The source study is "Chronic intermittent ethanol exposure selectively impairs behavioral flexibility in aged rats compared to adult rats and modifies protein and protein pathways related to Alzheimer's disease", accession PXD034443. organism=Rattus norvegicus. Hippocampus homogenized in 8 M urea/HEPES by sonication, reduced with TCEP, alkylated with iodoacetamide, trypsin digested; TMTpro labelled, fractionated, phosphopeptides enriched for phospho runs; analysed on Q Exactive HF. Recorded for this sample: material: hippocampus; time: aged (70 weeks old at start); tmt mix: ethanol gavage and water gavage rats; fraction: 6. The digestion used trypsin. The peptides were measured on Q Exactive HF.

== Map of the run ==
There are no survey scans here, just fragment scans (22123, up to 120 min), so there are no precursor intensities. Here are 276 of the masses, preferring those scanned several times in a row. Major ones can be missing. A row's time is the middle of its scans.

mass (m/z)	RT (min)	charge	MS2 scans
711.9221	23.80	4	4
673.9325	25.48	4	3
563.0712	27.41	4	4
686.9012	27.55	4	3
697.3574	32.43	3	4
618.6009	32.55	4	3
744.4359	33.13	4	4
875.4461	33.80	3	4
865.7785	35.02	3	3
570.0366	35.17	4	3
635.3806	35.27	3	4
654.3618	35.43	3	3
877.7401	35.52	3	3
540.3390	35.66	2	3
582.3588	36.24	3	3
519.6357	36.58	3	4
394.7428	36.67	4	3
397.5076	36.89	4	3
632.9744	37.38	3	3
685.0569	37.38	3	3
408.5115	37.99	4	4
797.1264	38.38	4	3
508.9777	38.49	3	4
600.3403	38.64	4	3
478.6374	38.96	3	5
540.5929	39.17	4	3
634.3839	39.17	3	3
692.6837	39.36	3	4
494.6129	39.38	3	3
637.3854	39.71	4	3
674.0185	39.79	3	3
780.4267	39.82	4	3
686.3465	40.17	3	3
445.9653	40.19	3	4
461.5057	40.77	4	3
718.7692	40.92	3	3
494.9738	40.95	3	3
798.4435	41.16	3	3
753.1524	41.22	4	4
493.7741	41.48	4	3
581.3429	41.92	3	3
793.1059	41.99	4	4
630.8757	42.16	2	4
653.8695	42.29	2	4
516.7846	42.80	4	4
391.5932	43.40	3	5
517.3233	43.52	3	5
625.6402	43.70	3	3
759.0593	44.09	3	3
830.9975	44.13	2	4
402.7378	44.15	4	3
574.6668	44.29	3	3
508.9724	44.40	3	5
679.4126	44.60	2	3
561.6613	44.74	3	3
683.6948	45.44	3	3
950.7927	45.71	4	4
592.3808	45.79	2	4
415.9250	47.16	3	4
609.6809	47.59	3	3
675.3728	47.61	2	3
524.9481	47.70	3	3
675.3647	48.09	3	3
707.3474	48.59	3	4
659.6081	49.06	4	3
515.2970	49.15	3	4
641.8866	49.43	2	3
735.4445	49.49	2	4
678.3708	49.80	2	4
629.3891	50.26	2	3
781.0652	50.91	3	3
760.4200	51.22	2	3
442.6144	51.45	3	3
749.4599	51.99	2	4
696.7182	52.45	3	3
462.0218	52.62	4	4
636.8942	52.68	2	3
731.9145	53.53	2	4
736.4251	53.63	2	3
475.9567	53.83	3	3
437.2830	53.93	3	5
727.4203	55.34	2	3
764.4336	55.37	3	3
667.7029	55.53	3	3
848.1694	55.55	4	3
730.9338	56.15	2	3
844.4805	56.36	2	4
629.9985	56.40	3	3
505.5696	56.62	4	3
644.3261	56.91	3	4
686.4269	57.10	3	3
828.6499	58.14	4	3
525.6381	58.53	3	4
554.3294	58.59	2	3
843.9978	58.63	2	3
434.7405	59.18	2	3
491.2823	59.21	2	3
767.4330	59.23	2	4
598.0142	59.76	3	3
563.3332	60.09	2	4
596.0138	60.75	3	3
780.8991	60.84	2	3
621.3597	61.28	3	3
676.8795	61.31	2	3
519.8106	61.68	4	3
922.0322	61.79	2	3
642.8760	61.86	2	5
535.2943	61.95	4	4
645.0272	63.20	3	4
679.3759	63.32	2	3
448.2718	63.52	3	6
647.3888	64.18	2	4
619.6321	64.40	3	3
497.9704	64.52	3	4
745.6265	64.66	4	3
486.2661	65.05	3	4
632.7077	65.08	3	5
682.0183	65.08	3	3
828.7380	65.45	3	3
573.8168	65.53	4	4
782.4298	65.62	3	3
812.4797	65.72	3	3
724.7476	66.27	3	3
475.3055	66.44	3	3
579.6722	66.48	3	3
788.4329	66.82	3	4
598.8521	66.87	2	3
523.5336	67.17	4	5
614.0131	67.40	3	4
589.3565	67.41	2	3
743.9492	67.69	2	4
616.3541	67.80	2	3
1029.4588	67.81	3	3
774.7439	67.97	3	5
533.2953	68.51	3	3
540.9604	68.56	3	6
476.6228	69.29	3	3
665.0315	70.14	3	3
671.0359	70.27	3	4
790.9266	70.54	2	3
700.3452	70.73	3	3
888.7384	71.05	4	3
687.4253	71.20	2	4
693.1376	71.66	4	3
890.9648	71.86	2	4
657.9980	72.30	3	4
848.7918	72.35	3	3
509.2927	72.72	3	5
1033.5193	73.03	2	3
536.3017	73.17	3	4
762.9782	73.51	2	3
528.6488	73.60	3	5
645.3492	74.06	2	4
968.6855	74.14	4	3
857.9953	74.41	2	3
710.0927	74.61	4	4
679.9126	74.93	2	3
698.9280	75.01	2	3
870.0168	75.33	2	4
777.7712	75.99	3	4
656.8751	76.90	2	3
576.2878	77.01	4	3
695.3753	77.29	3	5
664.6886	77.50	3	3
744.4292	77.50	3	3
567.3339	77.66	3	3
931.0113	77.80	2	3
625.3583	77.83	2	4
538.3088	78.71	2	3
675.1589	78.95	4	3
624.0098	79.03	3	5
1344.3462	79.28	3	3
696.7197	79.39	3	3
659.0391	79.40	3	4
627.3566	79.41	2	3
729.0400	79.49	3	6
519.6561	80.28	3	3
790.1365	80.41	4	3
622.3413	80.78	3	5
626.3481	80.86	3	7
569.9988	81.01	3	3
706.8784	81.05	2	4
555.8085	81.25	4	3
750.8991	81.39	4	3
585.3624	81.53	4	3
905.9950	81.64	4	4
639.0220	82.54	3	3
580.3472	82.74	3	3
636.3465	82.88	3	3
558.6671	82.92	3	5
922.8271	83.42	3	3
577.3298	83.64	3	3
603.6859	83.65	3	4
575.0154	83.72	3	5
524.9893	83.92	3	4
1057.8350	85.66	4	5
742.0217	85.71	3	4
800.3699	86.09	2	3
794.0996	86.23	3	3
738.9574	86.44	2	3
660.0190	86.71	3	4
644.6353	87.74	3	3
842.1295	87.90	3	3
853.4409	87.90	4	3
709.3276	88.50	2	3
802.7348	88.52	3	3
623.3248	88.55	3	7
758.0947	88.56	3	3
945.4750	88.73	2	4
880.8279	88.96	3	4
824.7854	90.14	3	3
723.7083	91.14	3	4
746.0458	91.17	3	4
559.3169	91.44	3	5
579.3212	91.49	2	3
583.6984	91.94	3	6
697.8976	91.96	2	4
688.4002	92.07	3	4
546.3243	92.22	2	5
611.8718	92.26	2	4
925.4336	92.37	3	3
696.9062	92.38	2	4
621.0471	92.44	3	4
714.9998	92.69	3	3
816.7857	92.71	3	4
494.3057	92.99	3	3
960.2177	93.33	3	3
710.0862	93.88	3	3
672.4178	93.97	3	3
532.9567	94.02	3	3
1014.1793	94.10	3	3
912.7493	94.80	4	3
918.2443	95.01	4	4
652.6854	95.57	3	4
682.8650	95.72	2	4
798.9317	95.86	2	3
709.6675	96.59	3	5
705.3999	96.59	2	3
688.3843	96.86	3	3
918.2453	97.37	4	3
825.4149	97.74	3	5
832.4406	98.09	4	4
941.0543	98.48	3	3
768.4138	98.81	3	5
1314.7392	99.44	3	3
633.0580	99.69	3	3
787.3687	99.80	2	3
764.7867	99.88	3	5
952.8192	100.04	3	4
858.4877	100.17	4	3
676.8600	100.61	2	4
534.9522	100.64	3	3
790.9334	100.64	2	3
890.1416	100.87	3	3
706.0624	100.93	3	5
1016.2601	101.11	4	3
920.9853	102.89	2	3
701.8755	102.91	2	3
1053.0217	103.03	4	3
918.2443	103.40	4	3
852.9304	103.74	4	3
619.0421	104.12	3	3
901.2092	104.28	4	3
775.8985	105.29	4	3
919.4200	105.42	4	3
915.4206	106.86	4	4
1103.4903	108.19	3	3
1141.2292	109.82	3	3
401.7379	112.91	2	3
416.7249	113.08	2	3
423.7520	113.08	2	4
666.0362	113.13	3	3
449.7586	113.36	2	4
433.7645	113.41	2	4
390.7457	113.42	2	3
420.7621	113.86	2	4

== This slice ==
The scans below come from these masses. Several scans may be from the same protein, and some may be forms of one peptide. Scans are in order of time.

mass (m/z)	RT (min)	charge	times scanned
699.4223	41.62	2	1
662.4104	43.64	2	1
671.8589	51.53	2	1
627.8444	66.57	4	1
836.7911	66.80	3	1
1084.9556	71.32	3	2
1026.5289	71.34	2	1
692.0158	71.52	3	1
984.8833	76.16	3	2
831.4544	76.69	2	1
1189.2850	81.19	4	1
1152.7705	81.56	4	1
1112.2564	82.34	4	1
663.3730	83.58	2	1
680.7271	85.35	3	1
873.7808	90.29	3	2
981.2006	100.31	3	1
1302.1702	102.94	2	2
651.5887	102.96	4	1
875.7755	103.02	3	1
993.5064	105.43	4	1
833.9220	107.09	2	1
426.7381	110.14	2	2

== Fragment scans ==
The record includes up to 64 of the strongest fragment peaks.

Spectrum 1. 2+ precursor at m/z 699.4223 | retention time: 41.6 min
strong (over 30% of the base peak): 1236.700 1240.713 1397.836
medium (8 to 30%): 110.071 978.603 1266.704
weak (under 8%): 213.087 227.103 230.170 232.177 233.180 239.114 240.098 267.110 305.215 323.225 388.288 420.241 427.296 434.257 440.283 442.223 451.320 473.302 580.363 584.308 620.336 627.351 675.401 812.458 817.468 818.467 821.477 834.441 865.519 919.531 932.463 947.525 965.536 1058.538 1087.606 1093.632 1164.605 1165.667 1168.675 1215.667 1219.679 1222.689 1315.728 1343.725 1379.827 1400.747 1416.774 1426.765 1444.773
Assignments: no assignments
Shortlist: no confident match

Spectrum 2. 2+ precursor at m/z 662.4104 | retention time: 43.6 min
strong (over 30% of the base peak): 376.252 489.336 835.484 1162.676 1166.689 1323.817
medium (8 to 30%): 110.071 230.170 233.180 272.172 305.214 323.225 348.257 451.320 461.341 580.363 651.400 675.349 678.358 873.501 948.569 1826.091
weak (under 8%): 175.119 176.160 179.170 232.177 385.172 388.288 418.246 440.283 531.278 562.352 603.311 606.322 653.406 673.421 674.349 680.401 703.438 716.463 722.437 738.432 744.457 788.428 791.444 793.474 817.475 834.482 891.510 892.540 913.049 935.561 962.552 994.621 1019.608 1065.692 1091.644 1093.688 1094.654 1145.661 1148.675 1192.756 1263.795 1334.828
Assignments: 1323.817 is precursor | 835.484 is y(5) | 376.252 is b(1) | 489.336 is b(2) | 451.320 is y(1) | 948.569 is y(6) | 305.214 is cleaved tag | 651.400 is y(3) | 348.257 is a(1) | 580.363 is y(2) | 461.341 is a(2) | 873.501 is b(6) | 738.432 is y(4) | 744.457 is b(5) | 673.421 is b(4) | 817.475 is y(5)-H2O | 653.406 is precursor-H2O 2+ | 418.246 is y(5) 2+ | 385.172 is internal-PSAE | 716.463 is a(5) | 562.352 is y(2)-H2O
Shortlist:
1) (+304.21)-ALPSAEK(+304.21) - very strong, 99%
Source protein: Synaptic vesicle glycoprotein 2B (Sv2b, Q63564)

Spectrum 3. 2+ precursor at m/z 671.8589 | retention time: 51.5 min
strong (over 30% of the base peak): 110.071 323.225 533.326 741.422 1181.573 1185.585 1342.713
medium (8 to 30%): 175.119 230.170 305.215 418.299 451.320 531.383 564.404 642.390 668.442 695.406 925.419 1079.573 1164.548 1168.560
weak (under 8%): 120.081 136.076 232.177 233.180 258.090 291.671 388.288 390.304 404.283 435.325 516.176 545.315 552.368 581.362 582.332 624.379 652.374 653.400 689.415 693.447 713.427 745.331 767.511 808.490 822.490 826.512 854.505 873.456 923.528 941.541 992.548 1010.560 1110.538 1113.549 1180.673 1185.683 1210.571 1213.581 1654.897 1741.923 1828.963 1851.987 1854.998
Assignments: 1342.713 is precursor | 175.119 is y(1) | 418.299 is b(1) | 305.215 is cleaved tag | 695.406 is b(3) | 925.419 is y(7) | 808.490 is b(4) | 390.304 is a(1) | 581.362 is b(2) | 136.076 is imm. Y | 745.331 is y(6)-NH3
Shortlist:
1) (+304.21)-IYNLC(+57.02)AER - strong, 90%
Source protein: Phosphatidylinositol 3,4,5-trisphosphate 3-phosphatase and dual-specificity protein phosphatase PTEN (Pten, O54857)

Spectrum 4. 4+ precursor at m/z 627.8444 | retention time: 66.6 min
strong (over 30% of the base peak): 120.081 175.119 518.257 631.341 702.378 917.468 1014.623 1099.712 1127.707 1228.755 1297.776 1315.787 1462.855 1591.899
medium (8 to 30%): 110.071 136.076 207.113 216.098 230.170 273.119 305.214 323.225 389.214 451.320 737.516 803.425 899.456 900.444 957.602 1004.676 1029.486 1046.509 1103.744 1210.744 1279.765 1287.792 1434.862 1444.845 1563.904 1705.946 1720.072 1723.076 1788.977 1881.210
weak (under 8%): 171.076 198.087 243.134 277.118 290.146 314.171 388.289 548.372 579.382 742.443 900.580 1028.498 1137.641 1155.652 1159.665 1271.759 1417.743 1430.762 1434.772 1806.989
Assignments: 120.081 is imm. F | 1315.787 is b(7) | 1014.623 is b(4) | 1297.776 is b(7)-H2O | 631.341 is y(5) | 1127.707 is b(5) | 1591.899 is b(9) | 1228.755 is b(6) | 702.378 is y(6) | 518.257 is y(4) | 175.119 is y(1) | 1099.712 is a(5) | 1462.855 is b(8) | 917.468 is y(8) | 1210.744 is b(6)-H2O | 1444.845 is b(8)-H2O | 1434.862 is a(8) | 803.425 is y(7) | 1705.946 is b(10) | 136.076 is imm. Y | 389.214 is y(3) | 1788.977 is b(11)-H2O | 1287.792 is a(7) | 900.444 is y(8)-NH3 | 1563.904 is a(9) | 899.456 is y(8)-H2O | 1046.509 is y(9) | 305.214 is cleaved tag | 1029.486 is y(9)-NH3 | 957.602 is b(3) | 273.119 is y(2)-NH3 | 737.516 is b(1) | 216.098 is internal-NT | 1806.989 is b(11) | 900.580 is b(2) | 198.087 is internal-NT-H2O | 290.146 is y(2) | 1028.498 is y(9)-H2O | 277.118 is internal-FE | 243.134 is internal-IE | 314.171 is internal-AIE
Shortlist:
1) (+304.21)-K(+304.21)YGGITSFENTAIEVDR - very strong, 99%
Source protein: Sodium-dependent proline transporter (Slc6a7, P28573)

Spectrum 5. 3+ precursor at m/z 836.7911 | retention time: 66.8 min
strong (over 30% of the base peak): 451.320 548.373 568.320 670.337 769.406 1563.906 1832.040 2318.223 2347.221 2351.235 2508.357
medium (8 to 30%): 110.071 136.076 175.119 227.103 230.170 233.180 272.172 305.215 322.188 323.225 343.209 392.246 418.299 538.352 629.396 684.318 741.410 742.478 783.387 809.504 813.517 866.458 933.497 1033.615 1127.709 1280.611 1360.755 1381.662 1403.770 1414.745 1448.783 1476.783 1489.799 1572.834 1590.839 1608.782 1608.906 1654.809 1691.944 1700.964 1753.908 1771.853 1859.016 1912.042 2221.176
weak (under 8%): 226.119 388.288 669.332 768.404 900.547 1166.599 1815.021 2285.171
Assignments: 2508.357 is precursor | 175.119 is y(1) | 305.215 is cleaved tag | 1381.662 is y(12) | 1127.709 is b(5) | 1608.782 is y(15) | 136.076 is imm. Y | 1771.853 is y(16) | 1280.611 is y(11)
Shortlist:
1) (+304.21)-K(+304.21)YGGITSFENTAIEVDR - strong, 90%
Source protein: Sodium-dependent proline transporter (Slc6a7, P28573)

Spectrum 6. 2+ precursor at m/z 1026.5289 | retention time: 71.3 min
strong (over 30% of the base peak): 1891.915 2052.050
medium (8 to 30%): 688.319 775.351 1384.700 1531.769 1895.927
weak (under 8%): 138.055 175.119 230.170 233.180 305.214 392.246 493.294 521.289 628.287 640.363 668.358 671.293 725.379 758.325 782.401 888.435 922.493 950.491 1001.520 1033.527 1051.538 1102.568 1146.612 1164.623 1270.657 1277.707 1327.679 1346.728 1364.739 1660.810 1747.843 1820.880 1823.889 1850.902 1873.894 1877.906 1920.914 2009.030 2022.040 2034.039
Assignments: 2052.050 is precursor | 688.319 is y(7) | 1384.700 is y(15) | 1531.769 is y(16) | 775.351 is y(8) | 1270.657 is y(13) | 782.401 is b(5) | 521.289 is b(2) | 1327.679 is y(14) | 1051.538 is b(8) | 1277.707 is b(10) | 888.435 is y(9) | 668.358 is b(3) | 1001.520 is y(10) | 1364.739 is b(11) | 1164.623 is b(9) | 725.379 is b(4) | 1660.810 is y(17) | 671.293 is y(7)-NH3 | 392.246 is b(1) | 1102.568 is y(11) | 950.491 is b(7) | 640.363 is a(3) | 175.119 is y(1) | 1033.527 is b(8)-H2O | 1146.612 is b(9)-H2O | 305.214 is cleaved tag | 758.325 is y(8)-NH3 | 493.294 is a(2) | 1346.728 is b(11)-H2O | 922.493 is a(7)
Shortlist:
1) (+304.21)-SEFGGPATLLSPGGAC(+57.02)AR - very strong, 99%
Source protein: CRACD like (Cracdl, A0A8I6AQQ3)

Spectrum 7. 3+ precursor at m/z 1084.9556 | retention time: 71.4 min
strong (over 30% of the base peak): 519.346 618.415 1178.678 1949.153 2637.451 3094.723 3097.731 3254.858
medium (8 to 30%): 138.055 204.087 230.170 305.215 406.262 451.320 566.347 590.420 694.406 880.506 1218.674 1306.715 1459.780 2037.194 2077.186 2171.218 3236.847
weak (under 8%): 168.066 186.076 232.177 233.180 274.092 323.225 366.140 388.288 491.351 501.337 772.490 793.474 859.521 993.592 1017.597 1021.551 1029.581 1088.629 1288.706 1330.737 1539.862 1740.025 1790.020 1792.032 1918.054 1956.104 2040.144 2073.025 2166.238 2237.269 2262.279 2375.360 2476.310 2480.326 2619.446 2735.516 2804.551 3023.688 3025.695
Assignments: 618.415 is b(3) | 1949.153 is y(12) | 519.346 is b(2) | 1306.715 is y(9) | 451.320 is y(1) | 406.262 is b(1) | 880.506 is y(5) | 694.406 is y(3) | 590.420 is a(3) | 305.215 is cleaved tag | 566.347 is y(2) | 1288.706 is y(9)-H2O | 793.474 is y(4) | 1088.629 is b(9) | 859.521 is b(6) | 491.351 is a(2) | 1017.597 is b(8) | 993.592 is y(6) | 1029.581 is b(15)-H2O 2+ | 772.490 is internal-PLK(+304.21)E | 501.337 is b(2)-H2O
Shortlist:
1) (+304.21)-TLVPSGSAAESPLK(+304.21)EPSLSVQDK(+304.21) - very strong, 98%
Source protein: CRACD like (Cracdl, A0A8I6AQQ3)

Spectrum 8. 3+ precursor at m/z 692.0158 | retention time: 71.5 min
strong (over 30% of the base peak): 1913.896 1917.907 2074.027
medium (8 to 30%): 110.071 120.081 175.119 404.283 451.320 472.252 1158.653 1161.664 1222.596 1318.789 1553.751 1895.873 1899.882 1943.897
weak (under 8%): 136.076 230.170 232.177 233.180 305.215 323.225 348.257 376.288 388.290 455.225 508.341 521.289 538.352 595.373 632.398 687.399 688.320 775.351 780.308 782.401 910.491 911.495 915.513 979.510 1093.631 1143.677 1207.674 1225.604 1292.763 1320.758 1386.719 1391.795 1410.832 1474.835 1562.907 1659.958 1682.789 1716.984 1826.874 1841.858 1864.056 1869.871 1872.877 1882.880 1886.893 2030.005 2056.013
Assignments: no assignments
Shortlist: no peptide assigned

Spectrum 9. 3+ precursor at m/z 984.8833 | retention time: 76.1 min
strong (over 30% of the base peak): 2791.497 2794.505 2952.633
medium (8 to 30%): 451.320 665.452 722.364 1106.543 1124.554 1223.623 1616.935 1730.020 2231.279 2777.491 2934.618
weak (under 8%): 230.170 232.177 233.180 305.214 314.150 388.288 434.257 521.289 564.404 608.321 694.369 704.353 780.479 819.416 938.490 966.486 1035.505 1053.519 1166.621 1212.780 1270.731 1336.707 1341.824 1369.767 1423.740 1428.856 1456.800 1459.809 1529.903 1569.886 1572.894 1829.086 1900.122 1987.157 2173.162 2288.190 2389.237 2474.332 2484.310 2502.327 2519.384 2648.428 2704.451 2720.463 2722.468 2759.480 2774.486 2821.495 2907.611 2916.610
Assignments: 2952.633 is precursor | 722.364 is b(4) | 1616.935 is y(9) | 1223.623 is b(9) | 451.320 is y(1) | 1730.020 is y(10) | 1106.543 is b(8)-H2O | 2231.279 is y(15) | 665.452 is y(3) | 1124.554 is b(8) | 2288.190 is b(16) | 1336.707 is b(10) | 1053.519 is b(7) | 966.486 is b(6) | 1035.505 is b(7)-H2O | 434.257 is b(1) | 1428.856 is y(7) | 1212.780 is y(5) | 780.479 is y(4) | 1529.903 is y(8) | 2502.327 is b(18) | 1829.086 is y(11) | 2389.237 is b(17) | 1987.157 is y(13) | 608.321 is b(3) | 819.416 is b(5) | 305.214 is cleaved tag | 1900.122 is y(12) | 1341.824 is y(6) | 564.404 is y(2) | 938.490 is a(6) | 694.369 is a(4) | 2173.162 is b(15) | 521.289 is b(2) | 2519.384 is y(18) | 704.353 is b(4)-H2O | 1423.740 is b(11) | 2484.310 is b(18)-H2O | 2474.332 is a(18)
Shortlist:
1) (+304.21)-ESSNPFSAVISTSEK(+304.21)DTIK(+304.21) - very strong, 99%
Source protein: inositol-1,4-bisphosphate 1-phosphatase (Inpp1, A0ABK0LV86)

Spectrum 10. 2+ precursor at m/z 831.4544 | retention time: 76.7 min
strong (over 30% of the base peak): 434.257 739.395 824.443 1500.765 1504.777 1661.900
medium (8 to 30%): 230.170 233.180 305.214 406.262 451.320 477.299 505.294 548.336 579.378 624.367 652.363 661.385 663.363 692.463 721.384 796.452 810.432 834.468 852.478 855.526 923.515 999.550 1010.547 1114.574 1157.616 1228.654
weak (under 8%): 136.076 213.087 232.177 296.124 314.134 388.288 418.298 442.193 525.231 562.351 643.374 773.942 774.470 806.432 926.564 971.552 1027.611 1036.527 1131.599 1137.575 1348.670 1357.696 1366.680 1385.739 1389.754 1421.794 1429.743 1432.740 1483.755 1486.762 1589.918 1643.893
Assignments: no assignments
Shortlist: no confident match

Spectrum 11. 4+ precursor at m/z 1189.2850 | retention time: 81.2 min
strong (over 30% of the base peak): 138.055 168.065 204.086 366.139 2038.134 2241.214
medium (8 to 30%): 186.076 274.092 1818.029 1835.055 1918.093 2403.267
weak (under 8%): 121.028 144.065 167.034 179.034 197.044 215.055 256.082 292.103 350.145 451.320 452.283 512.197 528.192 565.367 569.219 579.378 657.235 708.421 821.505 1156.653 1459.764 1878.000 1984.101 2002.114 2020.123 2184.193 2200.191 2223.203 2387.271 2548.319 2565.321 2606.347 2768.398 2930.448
Assignments: 138.055 is ox HexNAc fragment | 204.086 is ox HexNAc | 2038.134 is Y1 | 366.139 is ox HexHexNAc | 2241.214 is Y2 | 168.065 is ox HexNAc-2H2O | 274.092 is ox NeuAc-H2O | 186.076 is ox HexNAc-H2O | 1835.055 is Y0 | 2403.267 is Y3 | 292.103 is ox NeuAc | 144.065 is ox HexNAc fragment | 512.197 is ox HexHexNAcFuc | 2184.193 is Y1+Fuc | 2565.321 is Y4 | 2387.271 is Y2+Fuc | 708.421 is y(3) | 451.320 is y(1) | 579.378 is y(2) | 821.505 is y(4) | 452.283 is b(1) | 528.192 is ox Hex2HexNAc | 565.367 is b(2) | 657.235 is ox HexHexNAcNeuAc | 1156.653 is y(7)
Shortlist:
1) (+304.21)-FIN(+2919.04)STFLEQK(+304.21) - strong, 90%
Source protein: Synaptic vesicle glycoprotein 2B (Sv2b, Q63564)

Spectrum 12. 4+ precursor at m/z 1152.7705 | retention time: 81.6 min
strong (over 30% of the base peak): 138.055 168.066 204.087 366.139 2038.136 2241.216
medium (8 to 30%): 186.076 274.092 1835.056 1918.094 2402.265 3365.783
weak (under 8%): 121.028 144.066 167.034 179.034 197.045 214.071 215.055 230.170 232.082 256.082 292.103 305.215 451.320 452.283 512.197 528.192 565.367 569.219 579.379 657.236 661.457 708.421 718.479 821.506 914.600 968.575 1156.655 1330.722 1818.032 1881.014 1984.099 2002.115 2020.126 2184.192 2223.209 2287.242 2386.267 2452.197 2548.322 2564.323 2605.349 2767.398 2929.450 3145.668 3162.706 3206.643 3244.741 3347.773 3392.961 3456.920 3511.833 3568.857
Assignments: 204.087 is ox HexNAc | 138.055 is ox HexNAc fragment | 2038.136 is Y1 | 366.139 is ox HexHexNAc | 168.066 is ox HexNAc-2H2O | 2241.216 is Y2 | 274.092 is ox NeuAc-H2O | 186.076 is ox HexNAc-H2O | 1835.056 is Y0 | 144.066 is ox HexNAc fragment | 292.103 is ox NeuAc | 451.320 is y(1) | 528.192 is ox Hex2HexNAc | 708.421 is y(3) | 579.379 is y(2) | 821.506 is y(4) | 657.236 is ox HexHexNAcNeuAc | 452.283 is b(1) | 565.367 is b(2) | 1156.655 is y(7) | 968.575 is y(5) | 305.215 is cleaved tag
Shortlist:
1) (+304.21)-FINSTFLEQK(+304.21) plus an N-glycan near 2773 Da; its composition is open - strong, 90%
Source protein: Synaptic vesicle glycoprotein 2B (Sv2b, Q63564)

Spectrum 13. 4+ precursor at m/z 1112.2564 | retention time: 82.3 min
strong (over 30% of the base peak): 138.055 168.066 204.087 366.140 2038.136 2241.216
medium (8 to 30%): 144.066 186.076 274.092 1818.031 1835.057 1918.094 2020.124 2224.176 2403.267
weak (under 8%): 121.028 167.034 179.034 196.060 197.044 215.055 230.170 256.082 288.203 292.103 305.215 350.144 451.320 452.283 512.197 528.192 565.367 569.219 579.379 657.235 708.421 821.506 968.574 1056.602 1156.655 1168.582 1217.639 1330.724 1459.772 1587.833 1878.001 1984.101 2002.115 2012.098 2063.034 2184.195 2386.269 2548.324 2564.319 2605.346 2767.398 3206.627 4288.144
Assignments: 204.087 is ox HexNAc | 2038.136 is Y1 | 138.055 is ox HexNAc fragment | 2241.216 is Y2 | 366.140 is ox HexHexNAc | 168.066 is ox HexNAc-2H2O | 274.092 is ox NeuAc-H2O | 186.076 is ox HexNAc-H2O | 1835.057 is Y0 | 2403.267 is Y3 | 144.066 is ox HexNAc fragment | 292.103 is ox NeuAc | 451.320 is y(1) | 579.379 is y(2) | 708.421 is y(3) | 821.506 is y(4) | 452.283 is b(1) | 565.367 is b(2) | 1156.655 is y(7) | 657.235 is ox HexHexNAcNeuAc | 968.574 is y(5) | 528.192 is ox Hex2HexNAc | 305.215 is cleaved tag
Shortlist:
1) (+304.21)-FINSTFLEQK(+304.21) with an N-glycan of about 2611 Da, composition not settled - strong, 90%
Source protein: Synaptic vesicle glycoprotein 2B (Sv2b, Q63564)

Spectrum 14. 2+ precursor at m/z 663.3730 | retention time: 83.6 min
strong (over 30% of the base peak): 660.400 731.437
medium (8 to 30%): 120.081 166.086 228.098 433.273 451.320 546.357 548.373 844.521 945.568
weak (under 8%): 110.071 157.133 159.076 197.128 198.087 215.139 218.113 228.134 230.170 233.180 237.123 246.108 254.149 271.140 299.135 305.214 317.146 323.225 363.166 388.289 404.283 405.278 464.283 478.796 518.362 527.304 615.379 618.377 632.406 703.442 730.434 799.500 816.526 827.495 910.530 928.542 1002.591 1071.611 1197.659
Assignments: 731.437 is b(4) | 660.400 is b(3) | 844.521 is b(5) | 433.273 is b(1) | 546.357 is b(2) | 945.568 is b(6) | 228.098 is internal-TGS-H2O | 166.086 is y(1) | 120.081 is imm. F | 703.442 is a(4) | 159.076 is internal-TG | 237.123 is y(2) | 816.526 is a(5) | 246.108 is internal-TGS | 305.214 is cleaved tag | 928.542 is b(6)-NH3 | 228.134 is internal-LN | 215.139 is internal-IT | 1071.611 is b(8)-H2O | 1002.591 is b(7) | 632.406 is a(3) | 827.495 is b(5)-NH3 | 405.278 is a(1) | 317.146 is internal-TGSA | 197.128 is internal-IT-H2O | 518.362 is a(2) | 363.166 is y(4)-H2O
Shortlist:
1) (+304.21)-QLNAITGSAF - very strong, 99%
Source protein: Netrin receptor DCC (Dcc, Q63155)

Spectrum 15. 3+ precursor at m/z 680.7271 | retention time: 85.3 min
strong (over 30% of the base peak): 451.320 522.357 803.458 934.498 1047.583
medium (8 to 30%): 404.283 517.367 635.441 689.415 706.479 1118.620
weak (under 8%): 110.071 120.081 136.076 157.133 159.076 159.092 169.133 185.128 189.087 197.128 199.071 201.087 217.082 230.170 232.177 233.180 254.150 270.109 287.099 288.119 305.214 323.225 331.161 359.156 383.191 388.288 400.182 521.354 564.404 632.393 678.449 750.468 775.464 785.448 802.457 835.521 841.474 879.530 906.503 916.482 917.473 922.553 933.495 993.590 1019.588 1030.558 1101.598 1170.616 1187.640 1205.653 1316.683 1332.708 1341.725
Assignments: 934.498 is b(6) | 803.458 is b(5) | 522.357 is y(2) | 451.320 is y(1) | 1047.583 is b(7) | 635.441 is y(3) | 1118.620 is b(8) | 706.479 is y(4) | 517.367 is b(2) | 404.283 is b(1) | 689.415 is b(4) | 922.553 is y(6) | 906.503 is a(6) | 632.393 is b(3) | 1187.640 is b(9)-H2O | 288.119 is internal-ASE | 217.082 is internal-SE | 305.214 is cleaved tag | 993.590 is y(7) | 270.109 is internal-ASE-H2O | 835.521 is y(5) | 775.464 is a(5) | 287.099 is internal-N(+0.98)GN | 1316.683 is b(10)-H2O | 1019.588 is a(7) | 199.071 is internal-SE-H2O | 1205.653 is b(9) | 185.128 is internal-LA | 157.133 is internal-LA-CO | 785.448 is b(5)-H2O | 916.482 is b(6)-H2O | 1030.558 is b(7)-NH3 | 159.076 is internal-AS | 359.156 is internal-ASEA | 201.087 is internal-EA | 189.087 is internal-SE-CO | 1101.598 is b(8)-NH3 | 917.473 is b(6)-NH3 | 400.182 is internal-LN(+0.98)GN
Shortlist:
1) (+304.21)-VLN(+0.98)GNMLASEALAK(+304.21) - very strong, 99%
Source protein: inositol-1,4-bisphosphate 1-phosphatase (Inpp1, A0ABK0LV86)

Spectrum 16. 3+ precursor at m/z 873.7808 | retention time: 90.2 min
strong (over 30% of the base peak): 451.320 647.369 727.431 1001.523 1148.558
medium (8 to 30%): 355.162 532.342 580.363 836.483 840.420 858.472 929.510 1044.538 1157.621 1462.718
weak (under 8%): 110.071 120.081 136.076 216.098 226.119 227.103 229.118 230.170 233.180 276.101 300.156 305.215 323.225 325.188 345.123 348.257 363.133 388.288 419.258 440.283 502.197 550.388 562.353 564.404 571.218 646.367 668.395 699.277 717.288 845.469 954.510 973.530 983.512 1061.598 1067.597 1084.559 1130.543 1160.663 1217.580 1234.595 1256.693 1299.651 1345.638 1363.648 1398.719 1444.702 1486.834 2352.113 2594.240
Assignments: 647.369 is b(3) | 1148.558 is b(7) | 1001.523 is b(6) | 451.320 is y(1) | 727.431 is y(3) | 580.363 is y(2) | 858.472 is y(4) | 1462.718 is b(10) | 1044.538 is y(6) | 1157.621 is y(7) | 929.510 is y(5) | 355.162 is internal-PEQ | 532.342 is b(2) | 1084.559 is b(7)-CH4SO | 1217.580 is b(8)-H2O | 1130.543 is b(7)-H2O | 120.081 is imm. F | 305.215 is cleaved tag | 1363.648 is b(9) | 363.133 is internal-QM(+15.99)S | 419.258 is b(1) | 717.288 is internal-PEQM(+15.99)SQ | 216.098 is internal-SQ | 345.123 is internal-QM(+15.99)S-H2O | 1256.693 is y(8) | 1398.719 is b(10)-CH4SO | 1345.638 is b(9)-H2O | 502.197 is internal-PEQM(+15.99) | 983.512 is b(6)-H2O | 227.103 is internal-PE | 1444.702 is b(10)-H2O | 1299.651 is b(9)-CH4SO | 973.530 is a(6) | 562.353 is y(2)-H2O | 300.156 is internal-LDA | 229.118 is internal-LD | 276.101 is internal-QM(+15.99)
Shortlist:
1) (+304.21)-NLDPEQM(+15.99)SQVLDAMFEK(+304.21) - very strong, 99%
Source protein: cAMP-dependent protein kinase type II-beta regulatory subunit (Prkar2b, P12369)

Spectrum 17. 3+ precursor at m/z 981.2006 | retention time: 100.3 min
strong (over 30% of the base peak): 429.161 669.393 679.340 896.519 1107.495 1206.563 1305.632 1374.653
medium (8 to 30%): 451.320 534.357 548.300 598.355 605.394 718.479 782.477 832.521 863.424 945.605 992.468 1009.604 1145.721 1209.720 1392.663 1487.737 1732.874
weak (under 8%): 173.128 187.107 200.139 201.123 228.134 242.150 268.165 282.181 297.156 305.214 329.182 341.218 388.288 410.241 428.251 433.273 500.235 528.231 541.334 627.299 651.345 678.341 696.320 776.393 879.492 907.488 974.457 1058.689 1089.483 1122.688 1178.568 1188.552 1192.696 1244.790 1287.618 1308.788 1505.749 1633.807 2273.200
Assignments: 679.340 is b(3) | 1107.495 is b(7) | 1206.563 is b(8) | 1305.632 is b(9) | 429.161 is internal-PSED | 669.393 is y(3) | 1374.653 is b(10)-H2O | 896.519 is y(5) | 1392.663 is b(10) | 832.521 is y(5)-CH4SO | 605.394 is y(3)-CH4SO | 451.320 is y(1) | 598.355 is y(2) | 1009.604 is y(6) | 548.300 is b(2) | 1487.737 is b(11)-H2O | 534.357 is y(2)-CH4SO | 992.468 is b(6) | 782.477 is y(4) | 945.605 is y(6)-CH4SO | 1209.720 is y(8) | 1732.874 is b(13) | 1145.721 is y(8)-CH4SO | 718.479 is y(4)-CH4SO | 863.424 is b(5) | 1178.568 is a(8) | 1505.749 is b(11) | 1089.483 is b(7)-H2O | 329.182 is internal-SLQ | 173.128 is internal-SL-CO | 228.134 is internal-QV | 201.123 is internal-SL | 528.231 is internal-PSEDV | 242.150 is internal-LQ | 428.251 is internal-VSLQ | 974.457 is b(6)-H2O | 187.107 is internal-VS | 433.273 is b(1) | 1122.688 is y(7) | 1308.788 is y(9) | 1633.807 is b(12) | 305.214 is cleaved tag | 200.139 is internal-QV-CO | 1058.689 is y(7)-CH4SO | 776.393 is b(4) | 341.218 is internal-LQV | 1188.552 is b(8)-H2O | 1244.790 is y(9)-CH4SO | 879.492 is y(5)-NH3 | 1192.696 is y(8)-NH3 | 627.299 is internal-PSEDVV | 651.345 is a(3) | 1287.618 is b(9)-H2O | 2273.200 is b(18)
Shortlist:
1) (+304.21)-QDMPSEDVVSLQVSLINLAM(+15.99)K(+304.21) - very strong, 99%
Source protein: Vacuolar protein sorting-associated protein 35 (Vps35, A0A8I6AI89)

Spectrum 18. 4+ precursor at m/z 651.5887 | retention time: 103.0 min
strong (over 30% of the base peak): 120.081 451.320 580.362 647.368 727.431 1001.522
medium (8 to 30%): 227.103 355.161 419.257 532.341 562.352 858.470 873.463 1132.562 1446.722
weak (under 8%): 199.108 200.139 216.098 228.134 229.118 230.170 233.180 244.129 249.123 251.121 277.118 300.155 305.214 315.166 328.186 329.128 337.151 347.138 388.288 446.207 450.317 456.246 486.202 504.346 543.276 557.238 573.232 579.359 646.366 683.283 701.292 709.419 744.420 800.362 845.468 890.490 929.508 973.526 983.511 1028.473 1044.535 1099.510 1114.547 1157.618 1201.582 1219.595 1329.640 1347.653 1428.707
Against scan 16, this peptide measures about 15.99 Da lighter. Shared peaks include scan 16's b(6), y(1), y(2), y(3), y(4), y(5), y(6) and y(7). Moved by the same mass: scan 16's b(7) to 1132.562, b(9) to 1347.653, b(10) to 1446.722.
Assignments: 647.368 is b(3) | 451.320 is y(1) | 580.362 is y(2) | 727.431 is y(3) | 120.081 is imm. F | 1001.522 is b(6) | 873.463 is b(5) | 1132.562 is b(7) | 355.161 is internal-PEQ | 419.257 is b(1) | 532.341 is b(2) | 227.103 is internal-PE | 562.352 is y(2)-H2O | 1446.722 is b(10) | 858.470 is y(4) | 1201.582 is b(8)-H2O | 1219.595 is b(8) | 216.098 is internal-SQ | 1044.535 is y(6) | 744.420 is b(4) | 929.508 is y(5) | 1157.618 is y(7) | 229.118 is internal-LD | 249.123 is internal-FE-CO | 701.292 is internal-PEQMSQ | 199.108 is internal-PE-CO | 347.138 is internal-QMS | 315.166 is internal-SQV | 305.214 is cleaved tag | 329.128 is internal-QMS-H2O | 1347.653 is b(9) | 277.118 is internal-FE | 1329.640 is b(9)-H2O | 983.511 is b(6)-H2O | 328.186 is internal-VLD | 845.468 is a(5) | 300.155 is internal-LDA | 504.346 is a(2) | 1428.707 is b(10)-H2O | 486.202 is internal-PEQM | 973.526 is a(6) | 1114.547 is b(7)-H2O | 228.134 is internal-QV | 709.419 is y(3)-H2O | 337.151 is internal-PEQ-H2O | 456.246 is internal-QVLD | 573.232 is internal-PEQMS | 446.207 is internal-MSQV | 200.139 is internal-QV-CO
Shortlist:
1) (+304.21)-NLDPEQMSQVLDAMFEK(+304.21) - very strong, 99%
Source protein: cAMP-dependent protein kinase type II-beta regulatory subunit (Prkar2b, P12369)

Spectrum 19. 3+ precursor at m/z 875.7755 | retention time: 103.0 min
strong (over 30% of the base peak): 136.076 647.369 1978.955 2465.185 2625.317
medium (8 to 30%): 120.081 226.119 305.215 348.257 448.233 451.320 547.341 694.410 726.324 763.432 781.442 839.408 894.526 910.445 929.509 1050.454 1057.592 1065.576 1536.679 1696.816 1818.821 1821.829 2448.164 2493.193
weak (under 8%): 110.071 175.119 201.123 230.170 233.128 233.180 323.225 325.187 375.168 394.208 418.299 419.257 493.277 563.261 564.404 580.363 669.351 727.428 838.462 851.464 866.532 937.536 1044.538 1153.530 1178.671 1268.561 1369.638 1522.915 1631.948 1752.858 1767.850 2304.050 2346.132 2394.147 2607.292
Relative to scan 18, this peptide measures about 21.98 Da heavier. Shared peaks include that scan's b(1), b(3), y(1), y(2), y(3), y(5) and y(6). Moved by the same mass: that scan's b(9) to 1369.638.
Assignments: 2625.317 is precursor | 1978.955 is y(14) | 647.369 is b(3) | 451.320 is y(1) | 1696.816 is b(12) | 120.081 is imm. F | 929.509 is y(5) | 305.215 is cleaved tag | 1767.850 is b(13) | 727.428 is y(3) | 419.257 is b(1) | 580.363 is y(2) | 1369.638 is b(9) | 1044.538 is y(6)
Shortlist:
1) (+304.21)-NLDPEQMSQVLDAMFEK(+304.21) and a sodium ion in place of a proton (+21.982 Da), position not fixed by the fragments - strong, 90%
Source protein: cAMP-dependent protein kinase type II-beta regulatory subunit (Prkar2b, P12369)

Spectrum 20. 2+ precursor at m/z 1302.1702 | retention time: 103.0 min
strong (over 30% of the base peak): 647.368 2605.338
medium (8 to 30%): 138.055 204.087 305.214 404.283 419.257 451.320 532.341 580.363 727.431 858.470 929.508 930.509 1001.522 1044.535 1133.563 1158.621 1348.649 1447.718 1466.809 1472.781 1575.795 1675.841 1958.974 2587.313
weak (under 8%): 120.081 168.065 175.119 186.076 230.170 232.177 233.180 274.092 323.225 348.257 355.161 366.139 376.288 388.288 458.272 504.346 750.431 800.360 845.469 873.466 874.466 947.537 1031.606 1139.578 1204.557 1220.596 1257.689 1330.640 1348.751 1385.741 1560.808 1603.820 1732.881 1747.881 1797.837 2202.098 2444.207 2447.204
Same neutral mass as scan 18, at another charge and at about the same time. The peaks in common include scan 18's b(5), b(6), y(1), y(2), y(3), y(4), y(5) and y(6).
Assignments: 647.368 is b(3) | 451.320 is y(1) | 727.431 is y(3) | 419.257 is b(1) | 1044.535 is y(6) | 858.470 is y(4) | 305.214 is cleaved tag | 1001.522 is b(6) | 580.363 is y(2) | 532.341 is b(2) | 929.508 is y(5) | 873.466 is b(5) | 504.346 is a(2) | 355.161 is internal-PEQ | 845.469 is a(5) | 120.081 is imm. F
Shortlist:
1) (+304.21)-NLDPEQMSQVLDAMFEK(+304.21) - very strong, 99%
Source protein: cAMP-dependent protein kinase type II-beta regulatory subunit (Prkar2b, P12369)

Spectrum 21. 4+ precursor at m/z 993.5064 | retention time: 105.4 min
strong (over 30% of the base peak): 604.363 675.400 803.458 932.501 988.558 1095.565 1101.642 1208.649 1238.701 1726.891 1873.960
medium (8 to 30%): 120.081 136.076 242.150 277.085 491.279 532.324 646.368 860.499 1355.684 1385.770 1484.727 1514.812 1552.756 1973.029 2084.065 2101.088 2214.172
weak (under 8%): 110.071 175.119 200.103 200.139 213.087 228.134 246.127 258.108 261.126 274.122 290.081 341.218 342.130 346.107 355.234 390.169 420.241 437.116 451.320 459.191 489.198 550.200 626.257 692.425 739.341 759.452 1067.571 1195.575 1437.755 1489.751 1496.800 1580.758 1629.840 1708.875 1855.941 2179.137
Assignments: 1726.891 is y(14) | 932.501 is b(6) | 1873.960 is y(15) | 1095.565 is b(7) | 1208.649 is b(8) | 675.400 is b(4) | 803.458 is b(5) | 604.363 is b(3) | 1238.701 is y(10) | 988.558 is y(8) | 1101.642 is y(9) | 2084.065 is y(17)-NH3 | 136.076 is imm. Y | 1973.029 is y(16) | 2214.172 is y(18) | 1355.684 is b(9) | 860.499 is y(7) | 1385.770 is y(11) | 532.324 is y(4) | 1514.812 is y(12) | 277.085 is internal-M(+15.99)E | 242.150 is internal-IQ | 2101.088 is y(17) | 1484.727 is b(10) | 646.368 is y(5) | 120.081 is imm. F | 491.279 is b(2) | 341.218 is internal-IQV | 437.116 is internal-M(+15.99)EC(+57.02) | 258.108 is internal-QE | 175.119 is y(1) | 759.452 is y(6) | 1855.941 is y(15)-H2O | 1629.840 is y(13) | 1708.875 is y(14)-H2O | 1067.571 is a(7) | 342.130 is internal-PDE | 626.257 is internal-PDEFH | 274.122 is internal-C(+57.02)I | 489.198 is internal-FPDE | 390.169 is internal-LM(+15.99)E | 420.241 is b(1) | 550.200 is internal-LM(+15.99)EC(+57.02) | 246.127 is internal-C(+57.02)I-CO | 739.341 is internal-PDEFHL | 200.103 is internal-AQ | 1580.758 is b(11)-CH4SO | 110.071 is imm. H | 261.126 is internal-LM(+15.99) | 228.134 is internal-QV | 355.234 is internal-IIQ | 290.081 is internal-EC(+57.02) | 213.087 is internal-PD | 1496.800 is y(12)-H2O | 200.139 is internal-QV-CO
Shortlist:
1) (+304.21)-DALAQEYLM(+15.99)EC(+57.02)IIQVFPDEFHLQTLNPFLR - very strong, 99%
Source protein: Vacuolar protein sorting-associated protein 35 (Vps35, A0A8I6AI89)

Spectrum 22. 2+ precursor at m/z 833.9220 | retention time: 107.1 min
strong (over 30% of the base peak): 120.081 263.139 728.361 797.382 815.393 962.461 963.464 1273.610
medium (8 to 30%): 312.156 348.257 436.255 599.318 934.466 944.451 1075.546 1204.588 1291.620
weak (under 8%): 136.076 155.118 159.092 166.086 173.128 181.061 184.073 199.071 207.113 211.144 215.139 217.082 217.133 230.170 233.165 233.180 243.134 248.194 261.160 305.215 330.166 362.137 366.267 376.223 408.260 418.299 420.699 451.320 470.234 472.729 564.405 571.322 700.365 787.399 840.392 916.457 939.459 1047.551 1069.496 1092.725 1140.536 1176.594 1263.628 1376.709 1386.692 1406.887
Assignments: 263.139 is y(2) | 815.393 is b(4) | 963.464 is b(5) iso1 | 797.382 is b(4)-H2O | 120.081 is imm. F | 962.461 is b(5) | 1273.610 is b(8)-H2O | 728.361 is b(3) | 1075.546 is b(6) | 944.451 is b(5)-H2O | 934.466 is a(5) | 1204.588 is b(7) | 436.255 is b(1) | 599.318 is b(2) | 1291.620 is b(8) | 312.156 is internal-IES-H2O | 243.134 is internal-IE | 199.071 is internal-ES-H2O | 1047.551 is a(6) | 1386.692 is b(9)-H2O | 136.076 is imm. Y | 305.215 is cleaved tag | 787.399 is a(4) | 1263.628 is a(8) | 700.365 is a(3) | 408.260 is a(1) | 1176.594 is a(7) | 233.165 is internal-FI-CO | 261.160 is internal-FI | 215.139 is internal-IE-CO | 376.223 is y(3) | 571.322 is a(2) | 166.086 is y(1) | 330.166 is internal-IES | 211.144 is internal-LP | 217.082 is internal-ES
Shortlist:
1) (+304.21)-MYESFIESLPF - very strong, 99%
Source protein: cAMP-dependent protein kinase type II-beta regulatory subunit (Prkar2b, P12369)

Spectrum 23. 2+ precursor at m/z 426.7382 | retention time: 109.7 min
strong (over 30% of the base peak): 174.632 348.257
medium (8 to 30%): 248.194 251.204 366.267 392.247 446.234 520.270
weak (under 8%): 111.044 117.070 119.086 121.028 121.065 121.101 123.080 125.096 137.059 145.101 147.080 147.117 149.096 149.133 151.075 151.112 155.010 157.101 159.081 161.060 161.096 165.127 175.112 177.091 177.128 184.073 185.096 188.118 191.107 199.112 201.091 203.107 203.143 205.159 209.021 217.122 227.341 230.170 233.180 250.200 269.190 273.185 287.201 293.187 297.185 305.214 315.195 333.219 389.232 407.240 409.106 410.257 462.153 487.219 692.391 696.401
Assignments: no assignments
Shortlist: no reliable match

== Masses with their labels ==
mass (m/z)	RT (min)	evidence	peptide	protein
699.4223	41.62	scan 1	no label	-
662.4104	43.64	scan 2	(+304.21)-ALPSAEK(+304.21)	Sv2b
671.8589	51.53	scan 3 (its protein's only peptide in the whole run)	(+304.21)-IYNLC(+57.02)AER	Pten (rests on one peptide)
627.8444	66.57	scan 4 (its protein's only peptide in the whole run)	(+304.21)-K(+304.21)YGGITSFENTAIEVDR	Slc6a7 (rests on one peptide)
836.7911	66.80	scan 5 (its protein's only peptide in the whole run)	(+304.21)-K(+304.21)YGGITSFENTAIEVDR	Slc6a7 (rests on one peptide)
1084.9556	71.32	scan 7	(+304.21)-TLVPSGSAAESPLK(+304.21)EPSLSVQDK(+304.21)	Cracdl
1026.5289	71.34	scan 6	(+304.21)-SEFGGPATLLSPGGAC(+57.02)AR	Cracdl
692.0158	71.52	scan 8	no label	-
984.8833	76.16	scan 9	(+304.21)-ESSNPFSAVISTSEK(+304.21)DTIK(+304.21)	Inpp1
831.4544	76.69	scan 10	no label	-
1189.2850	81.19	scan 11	(+304.21)-FIN(+2919.04)STFLEQK(+304.21)	Sv2b
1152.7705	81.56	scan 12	(+304.21)-FINSTFLEQK(+304.21) with an N-glycan of about 2773 Da, composition not settled	Sv2b
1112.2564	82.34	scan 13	(+304.21)-FINSTFLEQK(+304.21) plus an N-glycan near 2611 Da; its composition is open	Sv2b
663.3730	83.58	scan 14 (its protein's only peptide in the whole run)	(+304.21)-QLNAITGSAF	Dcc (rests on one peptide)
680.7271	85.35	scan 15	(+304.21)-VLN(+0.98)GNMLASEALAK(+304.21)	Inpp1
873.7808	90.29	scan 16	(+304.21)-NLDPEQM(+15.99)SQVLDAMFEK(+304.21)	Prkar2b
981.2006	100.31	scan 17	(+304.21)-QDMPSEDVVSLQVSLINLAM(+15.99)K(+304.21)	Vps35
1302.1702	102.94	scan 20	(+304.21)-NLDPEQMSQVLDAMFEK(+304.21)	Prkar2b
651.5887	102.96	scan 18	(+304.21)-NLDPEQMSQVLDAMFEK(+304.21)	Prkar2b
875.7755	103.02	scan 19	(+304.21)-NLDPEQMSQVLDAMFEK(+304.21) + a sodium ion in place of a proton (+21.982 Da) (site open)	Prkar2b
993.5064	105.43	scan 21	(+304.21)-DALAQEYLM(+15.99)EC(+57.02)IIQVFPDEFHLQTLNPFLR	Vps35
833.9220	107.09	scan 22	(+304.21)-MYESFIESLPF	Prkar2b
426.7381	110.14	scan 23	no label	-

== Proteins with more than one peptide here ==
- Scans 2, 11, 12 and 13: 2 peptides of Synaptic vesicle glycoprotein 2B (Sv2b, Q63564). These scans cover residues 132-138 and 514-523 of its 683 residues.
- Scans 6 and 7: 2 peptides of CRACD like (Cracdl, A0A8I6AQQ3). These scans cover residues 322-339 and 708-730 of its 1160 residues.
- Scans 9 and 15: 2 peptides of inositol-1,4-bisphosphate 1-phosphatase (Inpp1, A0ABK0LV86). These scans cover residues 157-170 and 299-317 of its 443 residues.
- Scans 16, 18, 19, 20 and 22: 2 peptides of cAMP-dependent protein kinase type II-beta regulatory subunit (Prkar2b, P12369). These scans cover residues 155-171 and 264-274 of its 416 residues.
- Scans 17 and 21: 2 peptides of Vacuolar protein sorting-associated protein 35 (Vps35, A0A8I6AI89). These scans cover residues 255-284 and 340-360 of its 796 residues.